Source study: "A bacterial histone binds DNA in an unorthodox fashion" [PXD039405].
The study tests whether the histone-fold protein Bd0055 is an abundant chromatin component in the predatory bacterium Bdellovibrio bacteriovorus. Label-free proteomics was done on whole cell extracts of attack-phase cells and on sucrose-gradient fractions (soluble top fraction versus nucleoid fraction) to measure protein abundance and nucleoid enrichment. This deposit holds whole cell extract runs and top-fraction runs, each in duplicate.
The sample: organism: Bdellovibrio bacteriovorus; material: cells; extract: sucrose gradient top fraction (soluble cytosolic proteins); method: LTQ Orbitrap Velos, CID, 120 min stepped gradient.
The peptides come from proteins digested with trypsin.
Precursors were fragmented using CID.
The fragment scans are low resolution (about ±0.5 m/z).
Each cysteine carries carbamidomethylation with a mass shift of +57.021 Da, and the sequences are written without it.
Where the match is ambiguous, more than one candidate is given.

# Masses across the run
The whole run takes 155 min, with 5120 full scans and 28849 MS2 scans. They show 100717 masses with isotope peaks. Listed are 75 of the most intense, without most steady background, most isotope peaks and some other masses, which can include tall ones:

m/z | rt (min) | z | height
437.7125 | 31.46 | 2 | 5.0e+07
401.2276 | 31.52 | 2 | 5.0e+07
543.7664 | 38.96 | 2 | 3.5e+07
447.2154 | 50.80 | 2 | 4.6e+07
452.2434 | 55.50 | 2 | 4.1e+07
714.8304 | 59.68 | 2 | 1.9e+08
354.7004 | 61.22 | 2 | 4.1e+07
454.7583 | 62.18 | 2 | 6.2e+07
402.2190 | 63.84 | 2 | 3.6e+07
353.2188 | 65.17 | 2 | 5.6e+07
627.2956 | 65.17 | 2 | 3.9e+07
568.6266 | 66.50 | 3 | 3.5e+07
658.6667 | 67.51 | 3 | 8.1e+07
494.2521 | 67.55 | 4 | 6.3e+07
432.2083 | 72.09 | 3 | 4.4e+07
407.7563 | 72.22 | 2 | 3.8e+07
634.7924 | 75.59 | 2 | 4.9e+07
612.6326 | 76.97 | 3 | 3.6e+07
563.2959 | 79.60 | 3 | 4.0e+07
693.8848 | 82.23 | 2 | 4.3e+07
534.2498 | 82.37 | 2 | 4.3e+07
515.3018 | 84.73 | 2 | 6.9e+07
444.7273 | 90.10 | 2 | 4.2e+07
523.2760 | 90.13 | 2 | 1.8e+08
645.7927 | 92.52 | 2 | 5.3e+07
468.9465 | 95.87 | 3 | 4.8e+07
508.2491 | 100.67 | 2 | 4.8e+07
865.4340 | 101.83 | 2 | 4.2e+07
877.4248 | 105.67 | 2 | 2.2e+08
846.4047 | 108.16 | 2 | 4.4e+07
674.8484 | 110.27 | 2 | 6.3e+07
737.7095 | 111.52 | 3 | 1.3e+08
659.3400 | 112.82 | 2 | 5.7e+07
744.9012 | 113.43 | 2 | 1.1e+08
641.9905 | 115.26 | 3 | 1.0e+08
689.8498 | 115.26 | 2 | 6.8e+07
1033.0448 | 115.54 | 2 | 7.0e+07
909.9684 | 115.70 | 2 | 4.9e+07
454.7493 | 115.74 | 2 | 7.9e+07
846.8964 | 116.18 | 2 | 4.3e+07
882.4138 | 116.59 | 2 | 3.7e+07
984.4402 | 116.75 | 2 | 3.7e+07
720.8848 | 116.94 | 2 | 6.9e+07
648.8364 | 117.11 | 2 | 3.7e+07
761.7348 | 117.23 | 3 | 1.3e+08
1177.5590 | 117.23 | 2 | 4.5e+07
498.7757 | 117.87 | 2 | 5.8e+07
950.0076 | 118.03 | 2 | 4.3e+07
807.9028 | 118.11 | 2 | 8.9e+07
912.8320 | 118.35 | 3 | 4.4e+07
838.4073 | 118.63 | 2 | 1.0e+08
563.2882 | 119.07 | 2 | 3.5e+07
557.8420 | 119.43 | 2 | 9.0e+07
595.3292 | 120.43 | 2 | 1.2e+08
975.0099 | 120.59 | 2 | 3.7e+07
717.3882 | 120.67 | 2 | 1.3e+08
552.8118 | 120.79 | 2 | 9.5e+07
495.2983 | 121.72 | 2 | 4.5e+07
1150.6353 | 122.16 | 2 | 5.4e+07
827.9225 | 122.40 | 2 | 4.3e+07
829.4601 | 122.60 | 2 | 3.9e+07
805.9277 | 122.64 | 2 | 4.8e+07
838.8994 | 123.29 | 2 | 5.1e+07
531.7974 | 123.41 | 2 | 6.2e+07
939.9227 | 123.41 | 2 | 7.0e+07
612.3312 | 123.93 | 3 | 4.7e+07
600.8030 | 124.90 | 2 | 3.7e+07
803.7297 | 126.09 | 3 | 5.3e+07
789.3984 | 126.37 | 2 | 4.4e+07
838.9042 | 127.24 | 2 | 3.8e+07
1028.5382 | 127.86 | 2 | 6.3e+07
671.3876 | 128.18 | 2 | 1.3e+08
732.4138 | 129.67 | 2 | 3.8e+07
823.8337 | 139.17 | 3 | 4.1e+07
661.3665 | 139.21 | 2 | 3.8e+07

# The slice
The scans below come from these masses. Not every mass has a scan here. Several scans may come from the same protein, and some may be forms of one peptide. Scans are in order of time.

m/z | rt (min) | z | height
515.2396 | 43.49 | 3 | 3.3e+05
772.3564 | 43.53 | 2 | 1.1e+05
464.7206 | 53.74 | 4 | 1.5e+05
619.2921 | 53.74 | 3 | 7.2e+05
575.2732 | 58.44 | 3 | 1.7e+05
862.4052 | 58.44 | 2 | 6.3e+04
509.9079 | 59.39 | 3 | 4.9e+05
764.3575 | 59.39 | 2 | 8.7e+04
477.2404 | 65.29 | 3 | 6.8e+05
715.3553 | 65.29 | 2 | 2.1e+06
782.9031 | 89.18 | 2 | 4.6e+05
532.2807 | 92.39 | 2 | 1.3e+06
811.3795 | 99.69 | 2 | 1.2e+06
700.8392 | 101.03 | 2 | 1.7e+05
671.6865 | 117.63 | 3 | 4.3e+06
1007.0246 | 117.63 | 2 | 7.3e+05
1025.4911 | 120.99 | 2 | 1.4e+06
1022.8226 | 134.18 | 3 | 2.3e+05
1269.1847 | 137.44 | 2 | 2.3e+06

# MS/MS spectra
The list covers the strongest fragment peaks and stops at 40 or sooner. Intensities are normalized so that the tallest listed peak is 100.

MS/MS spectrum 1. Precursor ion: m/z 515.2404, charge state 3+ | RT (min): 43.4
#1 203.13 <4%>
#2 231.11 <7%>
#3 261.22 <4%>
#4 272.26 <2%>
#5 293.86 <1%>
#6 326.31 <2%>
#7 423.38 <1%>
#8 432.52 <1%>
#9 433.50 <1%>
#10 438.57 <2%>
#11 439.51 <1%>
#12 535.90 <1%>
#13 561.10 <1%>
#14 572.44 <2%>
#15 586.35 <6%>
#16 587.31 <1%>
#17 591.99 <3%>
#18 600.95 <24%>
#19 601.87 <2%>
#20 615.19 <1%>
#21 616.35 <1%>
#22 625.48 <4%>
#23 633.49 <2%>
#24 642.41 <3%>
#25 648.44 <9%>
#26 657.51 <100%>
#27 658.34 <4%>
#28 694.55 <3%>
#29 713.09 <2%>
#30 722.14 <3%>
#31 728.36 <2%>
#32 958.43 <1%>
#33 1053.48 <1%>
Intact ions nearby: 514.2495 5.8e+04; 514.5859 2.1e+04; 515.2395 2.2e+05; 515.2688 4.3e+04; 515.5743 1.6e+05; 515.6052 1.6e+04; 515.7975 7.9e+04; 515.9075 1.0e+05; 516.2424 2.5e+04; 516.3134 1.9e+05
Plausible peptides:
  TEIGTHDGM[Oxidation]PLDNK, probability 0.90
From: NADH dehydrogenase subunit (B9G79_03950, A0A1Z3N5N0)
Explained peaks:
657.51: y12^2+
600.95: y11^2+
648.44: y12-H2O^2+
231.11: b2
586.35: y5
203.13: a2
261.22: y2
642.41: b12^2+
591.99: y11-H2O^2+
722.14: y13^2+
438.57: y12^3+
572.44: y10^2+
958.43: b9
587.31: y5 13C

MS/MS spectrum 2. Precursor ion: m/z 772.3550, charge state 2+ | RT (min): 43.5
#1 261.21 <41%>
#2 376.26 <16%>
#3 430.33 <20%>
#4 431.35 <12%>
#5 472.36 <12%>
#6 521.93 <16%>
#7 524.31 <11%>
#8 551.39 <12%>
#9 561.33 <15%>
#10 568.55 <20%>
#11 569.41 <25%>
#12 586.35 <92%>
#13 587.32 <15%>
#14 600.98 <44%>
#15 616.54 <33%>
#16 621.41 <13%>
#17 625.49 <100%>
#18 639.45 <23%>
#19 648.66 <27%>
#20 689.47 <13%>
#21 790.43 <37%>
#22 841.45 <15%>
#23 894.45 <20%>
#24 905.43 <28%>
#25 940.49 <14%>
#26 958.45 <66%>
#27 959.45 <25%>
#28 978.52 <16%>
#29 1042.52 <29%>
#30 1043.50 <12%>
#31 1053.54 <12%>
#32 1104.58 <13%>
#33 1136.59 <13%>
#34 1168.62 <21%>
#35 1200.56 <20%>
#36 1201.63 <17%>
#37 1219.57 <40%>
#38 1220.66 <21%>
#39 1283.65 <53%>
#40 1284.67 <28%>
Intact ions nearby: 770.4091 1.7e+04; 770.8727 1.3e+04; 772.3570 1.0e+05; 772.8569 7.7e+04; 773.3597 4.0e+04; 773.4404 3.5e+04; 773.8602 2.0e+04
The same neutral mass as scan 1, in a different charge state and at about the same time. Shared peaks include that scan's b9, y2, y5 and y11^2+.
Plausible peptides:
  TEIGTHDGM[Oxidation]PLDNK, probability 0.99
From: NADH dehydrogenase subunit (B9G79_03950, A0A1Z3N5N0)
Explained peaks:
586.35: y5
958.45: b9
1283.65: b12
600.98: y11^2+
261.21: y2
790.43: y7
1042.52: y9
905.43: y8
1284.67: b12 13C
569.41: y5-NH3
959.45: b9 13C
639.45: b6
1168.62: b11
1200.56: y11
1201.63: y11 13C
376.26: y3
521.93: y9^2+
587.32: y5 13C
940.49: b9-H2O
621.41: b6-H2O
1043.50: y9 13C
472.36: y4-NH3

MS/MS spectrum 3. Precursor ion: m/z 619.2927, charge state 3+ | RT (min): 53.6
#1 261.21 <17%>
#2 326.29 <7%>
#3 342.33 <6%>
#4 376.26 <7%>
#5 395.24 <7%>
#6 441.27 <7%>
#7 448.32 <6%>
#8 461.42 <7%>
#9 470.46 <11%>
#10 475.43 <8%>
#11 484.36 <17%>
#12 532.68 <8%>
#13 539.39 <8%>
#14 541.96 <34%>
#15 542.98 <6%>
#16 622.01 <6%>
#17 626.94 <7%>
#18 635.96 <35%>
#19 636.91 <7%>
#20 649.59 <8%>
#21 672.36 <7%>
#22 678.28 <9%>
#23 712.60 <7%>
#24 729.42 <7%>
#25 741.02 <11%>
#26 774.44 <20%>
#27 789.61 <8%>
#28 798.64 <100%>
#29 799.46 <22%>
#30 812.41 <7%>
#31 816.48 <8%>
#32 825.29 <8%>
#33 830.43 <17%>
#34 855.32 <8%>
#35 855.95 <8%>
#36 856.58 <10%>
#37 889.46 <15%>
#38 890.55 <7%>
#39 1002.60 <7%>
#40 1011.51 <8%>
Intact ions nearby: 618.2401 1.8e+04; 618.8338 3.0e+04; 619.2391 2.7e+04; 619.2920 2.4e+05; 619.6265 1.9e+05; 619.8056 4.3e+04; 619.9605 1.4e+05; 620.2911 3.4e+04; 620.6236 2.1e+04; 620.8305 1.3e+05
Plausible peptides:
  GDRTEIGTHDGMPLDNK, probability 0.99
From: NADH dehydrogenase subunit (B9G79_03950, A0A1Z3N5N0)
Explained peaks:
798.64: b15^2+
635.96: b12^2+
541.96: b10^2+
774.44: y7
484.36: b9^2+
261.21: y2
830.43: b8
889.46: y8
470.46: y13-H2O^3+
741.02: b14^2+
532.68: b15^3+ or b10-H2O^2+
789.61: b15-H2O^2+
649.59: y12^2+
855.32: b16^2+
475.43: b9-H2O^2+
812.41: b8-H2O
672.36: b6
626.94: b12-H2O^2+
729.42: b7
890.55: y8 13C
376.26: y3

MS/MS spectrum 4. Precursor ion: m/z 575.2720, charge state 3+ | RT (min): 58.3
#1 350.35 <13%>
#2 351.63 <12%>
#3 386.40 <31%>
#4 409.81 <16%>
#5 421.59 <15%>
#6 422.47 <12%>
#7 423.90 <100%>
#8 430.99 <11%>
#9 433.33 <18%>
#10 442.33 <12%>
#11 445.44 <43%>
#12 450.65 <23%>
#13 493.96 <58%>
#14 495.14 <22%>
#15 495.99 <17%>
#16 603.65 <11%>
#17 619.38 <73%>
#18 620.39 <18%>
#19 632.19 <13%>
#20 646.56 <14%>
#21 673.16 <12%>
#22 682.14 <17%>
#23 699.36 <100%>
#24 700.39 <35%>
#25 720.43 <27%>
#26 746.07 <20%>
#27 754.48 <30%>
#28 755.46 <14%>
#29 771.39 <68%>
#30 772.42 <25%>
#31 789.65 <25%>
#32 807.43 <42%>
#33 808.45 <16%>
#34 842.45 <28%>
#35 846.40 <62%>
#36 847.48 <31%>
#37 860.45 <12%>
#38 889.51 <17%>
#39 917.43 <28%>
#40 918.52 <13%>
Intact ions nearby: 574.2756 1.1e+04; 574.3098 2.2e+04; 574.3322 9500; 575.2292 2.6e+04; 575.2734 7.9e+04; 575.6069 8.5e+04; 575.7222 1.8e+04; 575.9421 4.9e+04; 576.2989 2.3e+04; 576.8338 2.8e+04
Plausible peptides:
  HNVAGGYFASTADAQSK, probability 0.99
From: Fibrinogen C-terminal domain-containing protein (Bd2579, Q6MK34)
Explained peaks:
423.90: b8^2+
699.36: b7
619.38: y6
846.40: b8
493.96: b10-H2O^2+
807.43: y8
700.39: b7 13C
847.48: b8 13C
917.43: b9
720.43: y7
789.65: b16^2+
746.07: b15^2+
620.39: y6 13C
433.33: y4
682.14: b14^2+
808.45: y8 13C
646.56: b13^2+
350.35: b7^2+
918.52: b9 13C
860.45: y9-H2O

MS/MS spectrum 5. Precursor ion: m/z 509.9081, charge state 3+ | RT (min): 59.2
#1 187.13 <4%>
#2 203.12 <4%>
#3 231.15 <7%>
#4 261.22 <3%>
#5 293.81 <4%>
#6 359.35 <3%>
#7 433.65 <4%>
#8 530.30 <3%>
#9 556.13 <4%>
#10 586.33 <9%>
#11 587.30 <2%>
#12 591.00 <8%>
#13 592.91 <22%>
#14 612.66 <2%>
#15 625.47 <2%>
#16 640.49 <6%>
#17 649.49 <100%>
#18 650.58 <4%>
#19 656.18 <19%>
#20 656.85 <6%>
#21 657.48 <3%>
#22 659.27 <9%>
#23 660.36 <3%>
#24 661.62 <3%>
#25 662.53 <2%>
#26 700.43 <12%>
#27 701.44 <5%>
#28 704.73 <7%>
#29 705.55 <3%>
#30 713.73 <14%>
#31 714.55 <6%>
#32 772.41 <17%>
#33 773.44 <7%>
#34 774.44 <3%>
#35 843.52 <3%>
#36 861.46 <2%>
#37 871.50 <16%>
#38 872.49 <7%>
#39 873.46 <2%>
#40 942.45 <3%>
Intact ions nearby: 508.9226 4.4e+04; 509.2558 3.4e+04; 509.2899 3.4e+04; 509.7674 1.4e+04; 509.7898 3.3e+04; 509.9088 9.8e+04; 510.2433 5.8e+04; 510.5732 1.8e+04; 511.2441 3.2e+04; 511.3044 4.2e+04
Relative to scan 2, this peptide measures about 15.99 Da lighter. Shared peaks include that scan's y2 and y5. Shifted by that mass, divided by the ion's charge: scan 2's b9 to 942.45, y11^2+ to 592.91.
Plausible peptides:
  TEIGTHDGMPLDNK, probability 0.99
From: NADH dehydrogenase subunit (B9G79_03950, A0A1Z3N5N0)
Explained peaks:
649.49: y12^2+
592.91: y11^2+
871.50: y8-H2O
713.73: y13^2+
700.43: y6-NH3
586.33: y5
872.49: y8-H2O 13C
231.15: b2
701.44: y6-NH3 13C
293.81: y5^2+
203.12: a2
942.45: b9
261.22: y2
587.30: y5 13C

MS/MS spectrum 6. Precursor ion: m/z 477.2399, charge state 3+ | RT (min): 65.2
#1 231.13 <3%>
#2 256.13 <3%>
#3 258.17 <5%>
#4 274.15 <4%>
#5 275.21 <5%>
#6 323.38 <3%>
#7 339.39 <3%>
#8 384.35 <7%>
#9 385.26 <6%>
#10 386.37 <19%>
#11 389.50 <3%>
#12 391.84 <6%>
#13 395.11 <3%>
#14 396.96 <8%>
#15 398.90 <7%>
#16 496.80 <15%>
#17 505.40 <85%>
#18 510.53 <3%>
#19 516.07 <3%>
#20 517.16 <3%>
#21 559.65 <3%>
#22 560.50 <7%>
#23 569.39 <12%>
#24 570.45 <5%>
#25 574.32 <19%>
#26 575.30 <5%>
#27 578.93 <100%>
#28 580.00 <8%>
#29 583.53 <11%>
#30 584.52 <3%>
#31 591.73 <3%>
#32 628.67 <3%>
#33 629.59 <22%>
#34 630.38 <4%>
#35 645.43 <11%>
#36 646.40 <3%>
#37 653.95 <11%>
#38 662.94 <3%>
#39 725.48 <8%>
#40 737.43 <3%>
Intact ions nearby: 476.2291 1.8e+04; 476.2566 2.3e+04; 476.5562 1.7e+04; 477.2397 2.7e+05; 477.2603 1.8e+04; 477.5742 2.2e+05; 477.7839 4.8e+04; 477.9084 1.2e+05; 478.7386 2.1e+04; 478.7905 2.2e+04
Plausible peptides:
  DGTFINHAGLEQK, probability 0.99
From: NADH dehydrogenase subunit (B9G79_03950, A0A1Z3N5N0)
Explained peaks:
578.93: y10^2+
505.40: y9^2+
629.59: y11^2+
574.32: y5
386.37: y10^3+ or y3-H2O
569.39: b11-H2O^2+
645.43: y6
391.84: y7^2+
275.21: y2
575.30: y5 13C
274.15: b3
646.40: y6 13C
323.38: y6^2+

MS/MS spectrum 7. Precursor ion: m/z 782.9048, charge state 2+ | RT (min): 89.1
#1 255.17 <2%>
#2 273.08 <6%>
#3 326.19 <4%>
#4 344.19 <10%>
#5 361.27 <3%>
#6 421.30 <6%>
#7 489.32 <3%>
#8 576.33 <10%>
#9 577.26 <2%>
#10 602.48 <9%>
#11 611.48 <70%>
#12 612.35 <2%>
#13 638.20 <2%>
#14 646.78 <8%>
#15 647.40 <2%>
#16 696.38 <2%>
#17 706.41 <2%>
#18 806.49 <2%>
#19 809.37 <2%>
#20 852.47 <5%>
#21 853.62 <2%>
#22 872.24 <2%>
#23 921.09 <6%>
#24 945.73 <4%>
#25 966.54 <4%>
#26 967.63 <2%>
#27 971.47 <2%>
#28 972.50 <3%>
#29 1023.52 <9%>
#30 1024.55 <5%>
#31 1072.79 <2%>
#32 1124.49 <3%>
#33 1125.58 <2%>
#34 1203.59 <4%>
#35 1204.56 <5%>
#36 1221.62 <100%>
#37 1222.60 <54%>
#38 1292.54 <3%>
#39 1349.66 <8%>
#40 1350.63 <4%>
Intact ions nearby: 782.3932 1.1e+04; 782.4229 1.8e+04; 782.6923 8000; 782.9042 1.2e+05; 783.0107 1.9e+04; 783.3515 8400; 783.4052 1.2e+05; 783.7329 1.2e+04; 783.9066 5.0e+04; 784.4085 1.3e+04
Plausible peptides:
  NTGAPTGNLYSQLTK, probability 0.99
From: Fibrinogen C-terminal domain-containing protein (Bd2579, Q6MK34)
Explained peaks:
1221.62: y11
611.48: y11^2+
1222.60: y11 13C
576.33: y5
344.19: b4
602.48: y11-H2O^2+
1023.52: y9
646.78: y12^2+
1349.66: y13
273.08: b3
1204.56: b12
1024.55: y9 13C
852.47: y7
326.19: b4-H2O
966.54: y8
1350.63: y13 13C
1203.59: y11-H2O
972.50: b10-NH3
1124.49: y10
1292.54: y12
489.32: y4
361.27: y3
255.17: b3-H2O
809.37: b9-NH3
1125.58: y10 13C
967.63: y8 13C
971.47: b10-H2O
853.62: y7 13C
577.26: y5 13C
696.38: b8-NH3

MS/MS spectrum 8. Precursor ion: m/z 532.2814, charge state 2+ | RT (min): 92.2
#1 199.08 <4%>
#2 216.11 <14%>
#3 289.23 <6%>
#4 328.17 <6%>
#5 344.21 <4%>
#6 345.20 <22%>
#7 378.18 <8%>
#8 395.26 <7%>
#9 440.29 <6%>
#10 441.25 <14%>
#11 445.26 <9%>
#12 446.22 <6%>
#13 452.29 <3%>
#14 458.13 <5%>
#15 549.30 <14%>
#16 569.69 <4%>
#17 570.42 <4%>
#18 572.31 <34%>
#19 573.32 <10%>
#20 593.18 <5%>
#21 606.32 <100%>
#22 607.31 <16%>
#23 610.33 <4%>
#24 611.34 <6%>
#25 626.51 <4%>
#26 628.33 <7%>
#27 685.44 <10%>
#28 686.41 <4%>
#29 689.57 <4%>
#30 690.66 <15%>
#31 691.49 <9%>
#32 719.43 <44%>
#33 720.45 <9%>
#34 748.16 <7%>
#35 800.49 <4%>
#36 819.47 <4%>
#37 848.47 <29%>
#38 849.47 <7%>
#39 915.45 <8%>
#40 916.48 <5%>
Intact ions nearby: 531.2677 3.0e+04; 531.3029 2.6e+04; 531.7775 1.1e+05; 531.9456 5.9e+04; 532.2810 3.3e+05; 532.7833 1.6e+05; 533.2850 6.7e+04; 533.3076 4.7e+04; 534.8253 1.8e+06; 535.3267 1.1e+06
Plausible peptides:
  TNELGLFNR, probability 0.70
  TNELGIFNR, probability 0.30
From: NADH dehydrogenase subunit (B9G79_03950, A0A1Z3N5N0)
Explained peaks, assuming the first:
606.32: y5
719.43: y6
848.47: y7
345.20: b3
607.31: y5 13C
216.11: b2
441.25: b4-NH3
549.30: y4
720.45: y6 13C
628.33: b6
849.47: y7 13C
328.17: b3-NH3
611.34: b6-NH3
289.23: y2
440.29: b4-H2O
458.13: b4
199.08: b2-NH3
610.33: b6-H2O

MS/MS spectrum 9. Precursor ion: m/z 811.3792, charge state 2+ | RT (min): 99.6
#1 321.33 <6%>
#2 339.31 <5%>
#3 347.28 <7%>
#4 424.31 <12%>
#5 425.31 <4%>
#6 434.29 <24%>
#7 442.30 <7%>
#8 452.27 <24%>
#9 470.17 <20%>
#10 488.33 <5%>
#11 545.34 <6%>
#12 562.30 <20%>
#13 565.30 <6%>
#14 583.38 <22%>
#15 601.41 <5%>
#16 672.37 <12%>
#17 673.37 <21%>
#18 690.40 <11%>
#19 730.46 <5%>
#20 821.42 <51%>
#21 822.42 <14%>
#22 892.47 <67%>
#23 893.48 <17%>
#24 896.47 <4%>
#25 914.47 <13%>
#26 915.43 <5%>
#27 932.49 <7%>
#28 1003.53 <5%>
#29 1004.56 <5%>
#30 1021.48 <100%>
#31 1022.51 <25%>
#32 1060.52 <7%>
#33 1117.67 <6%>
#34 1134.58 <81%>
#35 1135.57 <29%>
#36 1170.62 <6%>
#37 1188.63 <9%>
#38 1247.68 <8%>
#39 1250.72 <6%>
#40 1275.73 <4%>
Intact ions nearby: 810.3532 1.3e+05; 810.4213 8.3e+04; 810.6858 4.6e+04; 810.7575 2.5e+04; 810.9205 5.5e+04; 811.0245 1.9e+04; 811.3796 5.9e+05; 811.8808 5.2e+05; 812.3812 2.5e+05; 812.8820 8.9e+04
Plausible peptides:
  EGTSIIEAMQQSGDR, probability 0.99
From: NADH dehydrogenase subunit (B9G79_03950, A0A1Z3N5N0)
Explained peaks:
1021.48: y9
1134.58: y10
892.47: y8
821.42: y7
1135.57: y10 13C
1022.51: y9 13C
434.29: y4
583.38: b6-H2O
673.37: y6-NH3
470.17: b5-H2O
562.30: y5
893.48: y8 13C
822.42: y7 13C
914.47: b9-H2O
672.37: y6-H2O
690.40: y6
1188.63: b11
1247.68: y11
932.49: b9
1060.52: b10
1170.62: b11-H2O
1117.67: y10-NH3
545.34: y5-NH3
1004.56: y9-NH3
601.41: b6
488.33: b5
915.43: b9-H2O 13C
1003.53: y9-H2O
730.46: b7
1275.73: b12

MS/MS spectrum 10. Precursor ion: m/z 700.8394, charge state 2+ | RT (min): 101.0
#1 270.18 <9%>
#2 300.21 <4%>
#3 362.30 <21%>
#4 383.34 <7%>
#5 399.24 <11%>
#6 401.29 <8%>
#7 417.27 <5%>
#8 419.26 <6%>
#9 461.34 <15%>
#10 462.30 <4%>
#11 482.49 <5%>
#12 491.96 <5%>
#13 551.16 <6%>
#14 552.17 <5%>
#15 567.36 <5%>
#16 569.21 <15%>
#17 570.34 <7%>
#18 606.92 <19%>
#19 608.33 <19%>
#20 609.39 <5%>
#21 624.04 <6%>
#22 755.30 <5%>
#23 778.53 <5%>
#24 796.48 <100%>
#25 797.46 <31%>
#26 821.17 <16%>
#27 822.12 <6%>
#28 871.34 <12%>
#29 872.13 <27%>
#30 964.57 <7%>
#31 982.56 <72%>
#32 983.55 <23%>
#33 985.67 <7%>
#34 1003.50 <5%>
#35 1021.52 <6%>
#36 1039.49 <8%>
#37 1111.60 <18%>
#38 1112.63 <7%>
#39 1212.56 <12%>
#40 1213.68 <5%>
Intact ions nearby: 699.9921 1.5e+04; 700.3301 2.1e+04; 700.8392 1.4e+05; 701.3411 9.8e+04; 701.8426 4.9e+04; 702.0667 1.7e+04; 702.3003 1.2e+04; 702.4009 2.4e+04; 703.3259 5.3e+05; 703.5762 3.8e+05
Plausible peptides:
  TSTEWTSFVGASK, probability 0.99
From: Fibrinogen C-terminal domain-containing protein (Bd2579, Q6MK34)
Explained peaks:
796.48: y8
982.56: y9
797.46: y8 13C
983.55: y9 13C
362.30: y4
608.33: y6
606.92: y11^2+
1111.60: y10
461.34: y5
1212.56: y11
401.29: b4-H2O
1039.49: b9
964.57: y9-H2O
1112.63: y10 13C
419.26: b4
1021.52: b9-H2O
491.96: y9^2+
778.53: y8-H2O
609.39: y6 13C
1213.68: y11 13C
462.30: y5 13C

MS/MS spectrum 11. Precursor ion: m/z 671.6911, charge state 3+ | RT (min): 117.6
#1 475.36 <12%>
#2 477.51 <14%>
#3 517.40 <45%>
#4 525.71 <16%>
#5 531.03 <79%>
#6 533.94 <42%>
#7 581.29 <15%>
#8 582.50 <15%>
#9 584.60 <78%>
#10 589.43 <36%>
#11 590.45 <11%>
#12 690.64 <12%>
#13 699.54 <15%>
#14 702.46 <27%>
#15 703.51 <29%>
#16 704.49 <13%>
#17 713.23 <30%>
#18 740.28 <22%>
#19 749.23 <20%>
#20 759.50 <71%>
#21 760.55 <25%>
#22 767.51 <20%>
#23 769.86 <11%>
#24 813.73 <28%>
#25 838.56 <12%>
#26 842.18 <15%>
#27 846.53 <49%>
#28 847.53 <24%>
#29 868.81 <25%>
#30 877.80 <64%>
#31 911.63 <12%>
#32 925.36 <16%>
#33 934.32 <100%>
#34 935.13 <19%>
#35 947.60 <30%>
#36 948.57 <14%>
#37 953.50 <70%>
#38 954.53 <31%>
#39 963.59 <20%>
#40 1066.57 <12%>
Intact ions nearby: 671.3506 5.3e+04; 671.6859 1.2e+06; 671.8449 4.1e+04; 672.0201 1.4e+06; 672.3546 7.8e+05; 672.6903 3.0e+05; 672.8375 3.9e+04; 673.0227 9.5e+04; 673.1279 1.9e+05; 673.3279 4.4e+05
Plausible peptides:
  HGITATWADLTSGLNSGAIK, probability 0.90
From: NADH dehydrogenase subunit (B9G79_03950, A0A1Z3N5N0)
Explained peaks:
934.32: b19^2+
531.03: y11^2+
584.60: b11^2+
759.50: y8
953.50: b9
877.80: b18^2+
846.53: y9
533.94: b10^2+
589.43: y6
954.53: b9 13C
947.60: y10
713.23: b14^2+
813.73: b16^2+
702.46: y7
760.55: y8 13C
847.53: y9 13C
767.51: b7 or y15^2+
842.18: b17^2+
581.29: b6
948.57: y10 13C
477.51: b9^2+
475.36: y5
1066.57: b10
838.56: b8
590.45: y6 13C
769.86: b15^2+

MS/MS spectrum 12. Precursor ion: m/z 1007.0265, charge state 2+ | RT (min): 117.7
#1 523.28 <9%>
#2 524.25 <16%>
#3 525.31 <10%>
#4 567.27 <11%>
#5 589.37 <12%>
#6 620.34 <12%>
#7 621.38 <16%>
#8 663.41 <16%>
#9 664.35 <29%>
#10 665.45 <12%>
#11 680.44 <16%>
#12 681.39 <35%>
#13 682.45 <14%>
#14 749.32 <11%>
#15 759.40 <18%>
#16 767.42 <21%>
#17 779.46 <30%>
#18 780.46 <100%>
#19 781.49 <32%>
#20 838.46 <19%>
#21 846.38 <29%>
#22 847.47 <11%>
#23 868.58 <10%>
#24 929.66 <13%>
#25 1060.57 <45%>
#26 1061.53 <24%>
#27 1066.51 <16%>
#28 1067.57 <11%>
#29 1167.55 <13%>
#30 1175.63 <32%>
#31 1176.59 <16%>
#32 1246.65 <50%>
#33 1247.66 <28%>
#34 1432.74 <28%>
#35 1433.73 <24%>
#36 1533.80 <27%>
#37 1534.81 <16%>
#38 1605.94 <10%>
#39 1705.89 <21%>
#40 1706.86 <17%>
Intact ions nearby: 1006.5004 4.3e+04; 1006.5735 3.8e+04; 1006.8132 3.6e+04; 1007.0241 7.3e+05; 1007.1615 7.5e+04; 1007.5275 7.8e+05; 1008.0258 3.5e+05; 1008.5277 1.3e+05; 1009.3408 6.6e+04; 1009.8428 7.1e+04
The same neutral mass as scan 11, in a different charge state and at about the same time. Recurring here: that scan's b8, b10, y6, y8 and y9.
Plausible peptides:
  HGITATWADLTSGLNSGAIK, probability 0.99
From: NADH dehydrogenase subunit (B9G79_03950, A0A1Z3N5N0)
Explained peaks:
1246.65: y13
1060.57: y11
1175.63: y12
846.38: y9
1432.74: y14
1247.66: y13 13C
1533.80: y15
1433.73: y14 13C
1061.53: y11 13C
767.42: b7
1705.89: y17
838.46: b8
759.40: y8
1706.86: y17 13C
1176.59: y12 13C
1066.51: b10
1534.81: y15 13C
1167.55: b11
589.37: y6
749.32: b7-H2O
1067.57: b10 13C
847.47: y9 13C

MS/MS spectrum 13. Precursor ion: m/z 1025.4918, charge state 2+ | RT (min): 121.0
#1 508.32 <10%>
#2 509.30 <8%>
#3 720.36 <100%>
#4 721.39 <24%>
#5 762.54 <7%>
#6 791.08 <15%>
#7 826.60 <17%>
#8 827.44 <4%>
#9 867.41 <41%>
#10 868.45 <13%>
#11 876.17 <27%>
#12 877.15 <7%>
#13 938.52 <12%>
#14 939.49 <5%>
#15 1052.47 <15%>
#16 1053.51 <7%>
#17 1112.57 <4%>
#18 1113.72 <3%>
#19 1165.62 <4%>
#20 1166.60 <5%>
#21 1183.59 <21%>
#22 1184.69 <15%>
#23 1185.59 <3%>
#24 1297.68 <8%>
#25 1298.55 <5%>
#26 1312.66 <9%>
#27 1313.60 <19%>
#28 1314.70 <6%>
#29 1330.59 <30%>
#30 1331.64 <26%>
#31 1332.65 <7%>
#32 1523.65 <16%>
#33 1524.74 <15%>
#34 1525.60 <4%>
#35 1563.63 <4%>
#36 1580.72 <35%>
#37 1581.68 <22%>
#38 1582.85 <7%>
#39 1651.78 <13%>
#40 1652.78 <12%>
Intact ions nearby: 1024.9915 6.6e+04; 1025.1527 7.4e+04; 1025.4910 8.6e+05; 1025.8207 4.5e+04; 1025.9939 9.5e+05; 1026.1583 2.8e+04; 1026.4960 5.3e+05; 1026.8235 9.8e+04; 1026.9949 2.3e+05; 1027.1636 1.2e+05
Plausible peptides:
  TVVVAGPENMNAFPDFADR, probability 0.99
From: NADH dehydrogenase subunit (B9G79_03950, A0A1Z3N5N0)
Explained peaks:
720.36: y6
867.41: y7
1580.72: y14
1330.59: b13
876.17: y16^2+
1331.64: b13 13C
721.39: y6 13C
1581.68: y14 13C
1183.59: y10 or b12
1313.60: b13-NH3
826.60: y15^2+
1523.65: y13
1052.47: y9
791.08: y14^2+
868.45: y7 13C
1651.78: y15
938.52: y8
1652.78: y15 13C
508.32: y4
1312.66: b13-H2O
1297.68: y11
762.54: y13^2+
1053.51: y9 13C
1314.70: b13-NH3 13C
1298.55: y11 13C
939.49: y8 13C
1112.57: b11
1563.63: y14-NH3
1113.72: b11 13C

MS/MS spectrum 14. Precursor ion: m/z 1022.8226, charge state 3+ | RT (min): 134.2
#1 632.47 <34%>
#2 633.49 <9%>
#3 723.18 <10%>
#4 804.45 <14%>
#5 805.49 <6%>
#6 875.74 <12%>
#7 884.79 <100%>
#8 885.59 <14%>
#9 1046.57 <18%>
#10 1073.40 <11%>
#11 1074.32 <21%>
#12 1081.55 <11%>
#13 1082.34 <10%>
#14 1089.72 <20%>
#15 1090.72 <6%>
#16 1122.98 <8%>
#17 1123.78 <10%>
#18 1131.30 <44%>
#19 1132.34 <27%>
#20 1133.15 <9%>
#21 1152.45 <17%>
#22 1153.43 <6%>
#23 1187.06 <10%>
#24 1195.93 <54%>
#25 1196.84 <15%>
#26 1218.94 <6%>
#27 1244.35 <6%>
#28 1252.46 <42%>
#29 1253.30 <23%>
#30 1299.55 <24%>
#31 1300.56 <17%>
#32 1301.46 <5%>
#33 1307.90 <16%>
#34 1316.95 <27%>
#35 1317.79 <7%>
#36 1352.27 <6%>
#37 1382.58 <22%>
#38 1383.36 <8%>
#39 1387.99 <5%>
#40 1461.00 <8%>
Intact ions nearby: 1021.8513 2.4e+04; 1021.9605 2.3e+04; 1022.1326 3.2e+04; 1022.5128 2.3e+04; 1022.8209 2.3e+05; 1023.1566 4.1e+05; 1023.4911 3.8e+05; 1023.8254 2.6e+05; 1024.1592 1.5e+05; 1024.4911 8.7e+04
Plausible peptides:
  GVM[Oxidation]MELEDCAFPLLHSMIATGDPAVAFK, probability 0.60
  GVMM[Oxidation]ELEDCAFPLLHSMIATGDPAVAFK, probability 0.40
From: Malate dehydrogenase (mdh, P61973)
Explained peaks, assuming the first:
884.79: y17^2+
1195.93: y22^2+
1131.30: y21^2+
1252.46: y23^2+
632.47: y6
1316.95: y24^2+
1299.55: b11
1382.58: y25^2+
1089.72: y11
1152.45: b10
1300.56: b11 13C
1307.90: y13 or y24-H2O^2+
804.45: y8
875.74: y17-H2O^2+
1081.55: b9 or b19^2+
723.18: y14^2+
633.49: y6 13C
1461.00: b27^2+
805.49: y8 13C
1090.72: y11 13C
1153.43: b10 13C

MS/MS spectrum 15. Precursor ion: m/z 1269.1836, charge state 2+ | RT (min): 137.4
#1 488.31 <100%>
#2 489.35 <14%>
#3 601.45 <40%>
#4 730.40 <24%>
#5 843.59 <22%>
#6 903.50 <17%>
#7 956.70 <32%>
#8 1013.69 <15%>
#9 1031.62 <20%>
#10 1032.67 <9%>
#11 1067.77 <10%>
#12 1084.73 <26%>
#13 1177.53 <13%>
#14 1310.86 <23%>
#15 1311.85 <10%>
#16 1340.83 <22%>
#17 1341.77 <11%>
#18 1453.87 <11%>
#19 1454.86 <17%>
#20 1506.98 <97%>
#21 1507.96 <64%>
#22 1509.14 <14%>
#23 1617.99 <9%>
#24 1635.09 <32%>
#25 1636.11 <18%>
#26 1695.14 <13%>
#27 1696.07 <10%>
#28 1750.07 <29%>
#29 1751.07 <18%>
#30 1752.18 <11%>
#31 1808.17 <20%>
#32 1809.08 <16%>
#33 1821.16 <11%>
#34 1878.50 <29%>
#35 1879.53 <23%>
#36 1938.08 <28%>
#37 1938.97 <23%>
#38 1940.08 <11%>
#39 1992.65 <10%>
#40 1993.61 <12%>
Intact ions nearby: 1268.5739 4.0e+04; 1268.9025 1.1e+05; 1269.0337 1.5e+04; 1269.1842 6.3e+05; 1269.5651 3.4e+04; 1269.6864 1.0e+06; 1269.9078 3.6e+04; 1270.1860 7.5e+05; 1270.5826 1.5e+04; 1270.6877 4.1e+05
Plausible peptides:
  IASGAM[Oxidation]LGADQPVILQLLEIPDEK, probability 0.99
From: Malate dehydrogenase (mdh, P61973)
Explained peaks:
488.31: y4
1506.98: y13
1507.96: y13 13C
601.45: y5
1635.09: y14
956.70: y8
1750.07: y15
1084.73: y9
730.40: y6
1310.86: y11
1340.83: b14
843.59: y7
1031.62: b11
1808.17: b18
1751.07: y15 13C
1636.11: y14 13C
903.50: b10
1809.08: b18 13C
1013.69: b11-H2O
489.35: y4 13C
1177.53: y22^2+
1695.14: b17
1453.87: b15
1341.77: b14 13C
1821.16: y16
1311.85: y11 13C
1067.77: y9-NH3
1696.07: b17 13C
1032.67: b11 13C
1617.99: y14-NH3

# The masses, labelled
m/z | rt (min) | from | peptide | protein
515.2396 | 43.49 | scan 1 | TEIGTHDGM[Oxidation]PLDNK | NADH dehydrogenase subunit (A0A1Z3N5N0)
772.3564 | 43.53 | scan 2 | TEIGTHDGM[Oxidation]PLDNK | NADH dehydrogenase subunit (A0A1Z3N5N0)
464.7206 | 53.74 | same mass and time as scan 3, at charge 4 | GDRTEIGTHDGMPLDNK | NADH dehydrogenase subunit (A0A1Z3N5N0)
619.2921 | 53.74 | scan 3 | GDRTEIGTHDGMPLDNK | NADH dehydrogenase subunit (A0A1Z3N5N0)
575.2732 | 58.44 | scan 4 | HNVAGGYFASTADAQSK | Fibrinogen C-terminal domain-containing protein (Q6MK34)
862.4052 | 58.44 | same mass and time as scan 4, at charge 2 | HNVAGGYFASTADAQSK | Fibrinogen C-terminal domain-containing protein (Q6MK34)
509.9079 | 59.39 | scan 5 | TEIGTHDGMPLDNK | NADH dehydrogenase subunit (A0A1Z3N5N0)
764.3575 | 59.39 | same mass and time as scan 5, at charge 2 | TEIGTHDGMPLDNK | NADH dehydrogenase subunit (A0A1Z3N5N0)
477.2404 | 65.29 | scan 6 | DGTFINHAGLEQK | NADH dehydrogenase subunit (A0A1Z3N5N0)
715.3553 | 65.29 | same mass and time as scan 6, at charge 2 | DGTFINHAGLEQK | NADH dehydrogenase subunit (A0A1Z3N5N0)
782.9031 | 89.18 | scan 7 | NTGAPTGNLYSQLTK | Fibrinogen C-terminal domain-containing protein (Q6MK34)
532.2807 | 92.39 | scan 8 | TNELGLFNR (I or L uncertain) | NADH dehydrogenase subunit (A0A1Z3N5N0)
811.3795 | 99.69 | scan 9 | EGTSIIEAMQQSGDR | NADH dehydrogenase subunit (A0A1Z3N5N0)
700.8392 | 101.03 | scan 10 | TSTEWTSFVGASK | Fibrinogen C-terminal domain-containing protein (Q6MK34)
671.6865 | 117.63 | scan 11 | HGITATWADLTSGLNSGAIK | NADH dehydrogenase subunit (A0A1Z3N5N0)
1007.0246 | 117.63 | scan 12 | HGITATWADLTSGLNSGAIK | NADH dehydrogenase subunit (A0A1Z3N5N0)
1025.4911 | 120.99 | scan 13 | TVVVAGPENMNAFPDFADR | NADH dehydrogenase subunit (A0A1Z3N5N0)
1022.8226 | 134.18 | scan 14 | GVM[Oxidation]MELEDCAFPLLHSMIATGDPAVAFK (site uncertain) | mdh
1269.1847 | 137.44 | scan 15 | IASGAM[Oxidation]LGADQPVILQLLEIPDEK | mdh

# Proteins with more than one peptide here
- Scans 1, 2, 3, 5, 6, 8, 9, 11, 12 and 13: 7 peptides of NADH dehydrogenase subunit (B9G79_03950, A0A1Z3N5N0). These scans cover residues 15-29, 163-188, 374-412 and 452-464 of its 526 residues.
- Scans 4, 7 and 10: 3 peptides of Fibrinogen C-terminal domain-containing protein (Bd2579, Q6MK34). These scans cover residues 64-76 and 137-168 of its 488 residues.
- Scans 14 and 15: 2 peptides of Malate dehydrogenase (mdh, P61973). These scans cover residues 24-47 and 54-81 of its 335 residues.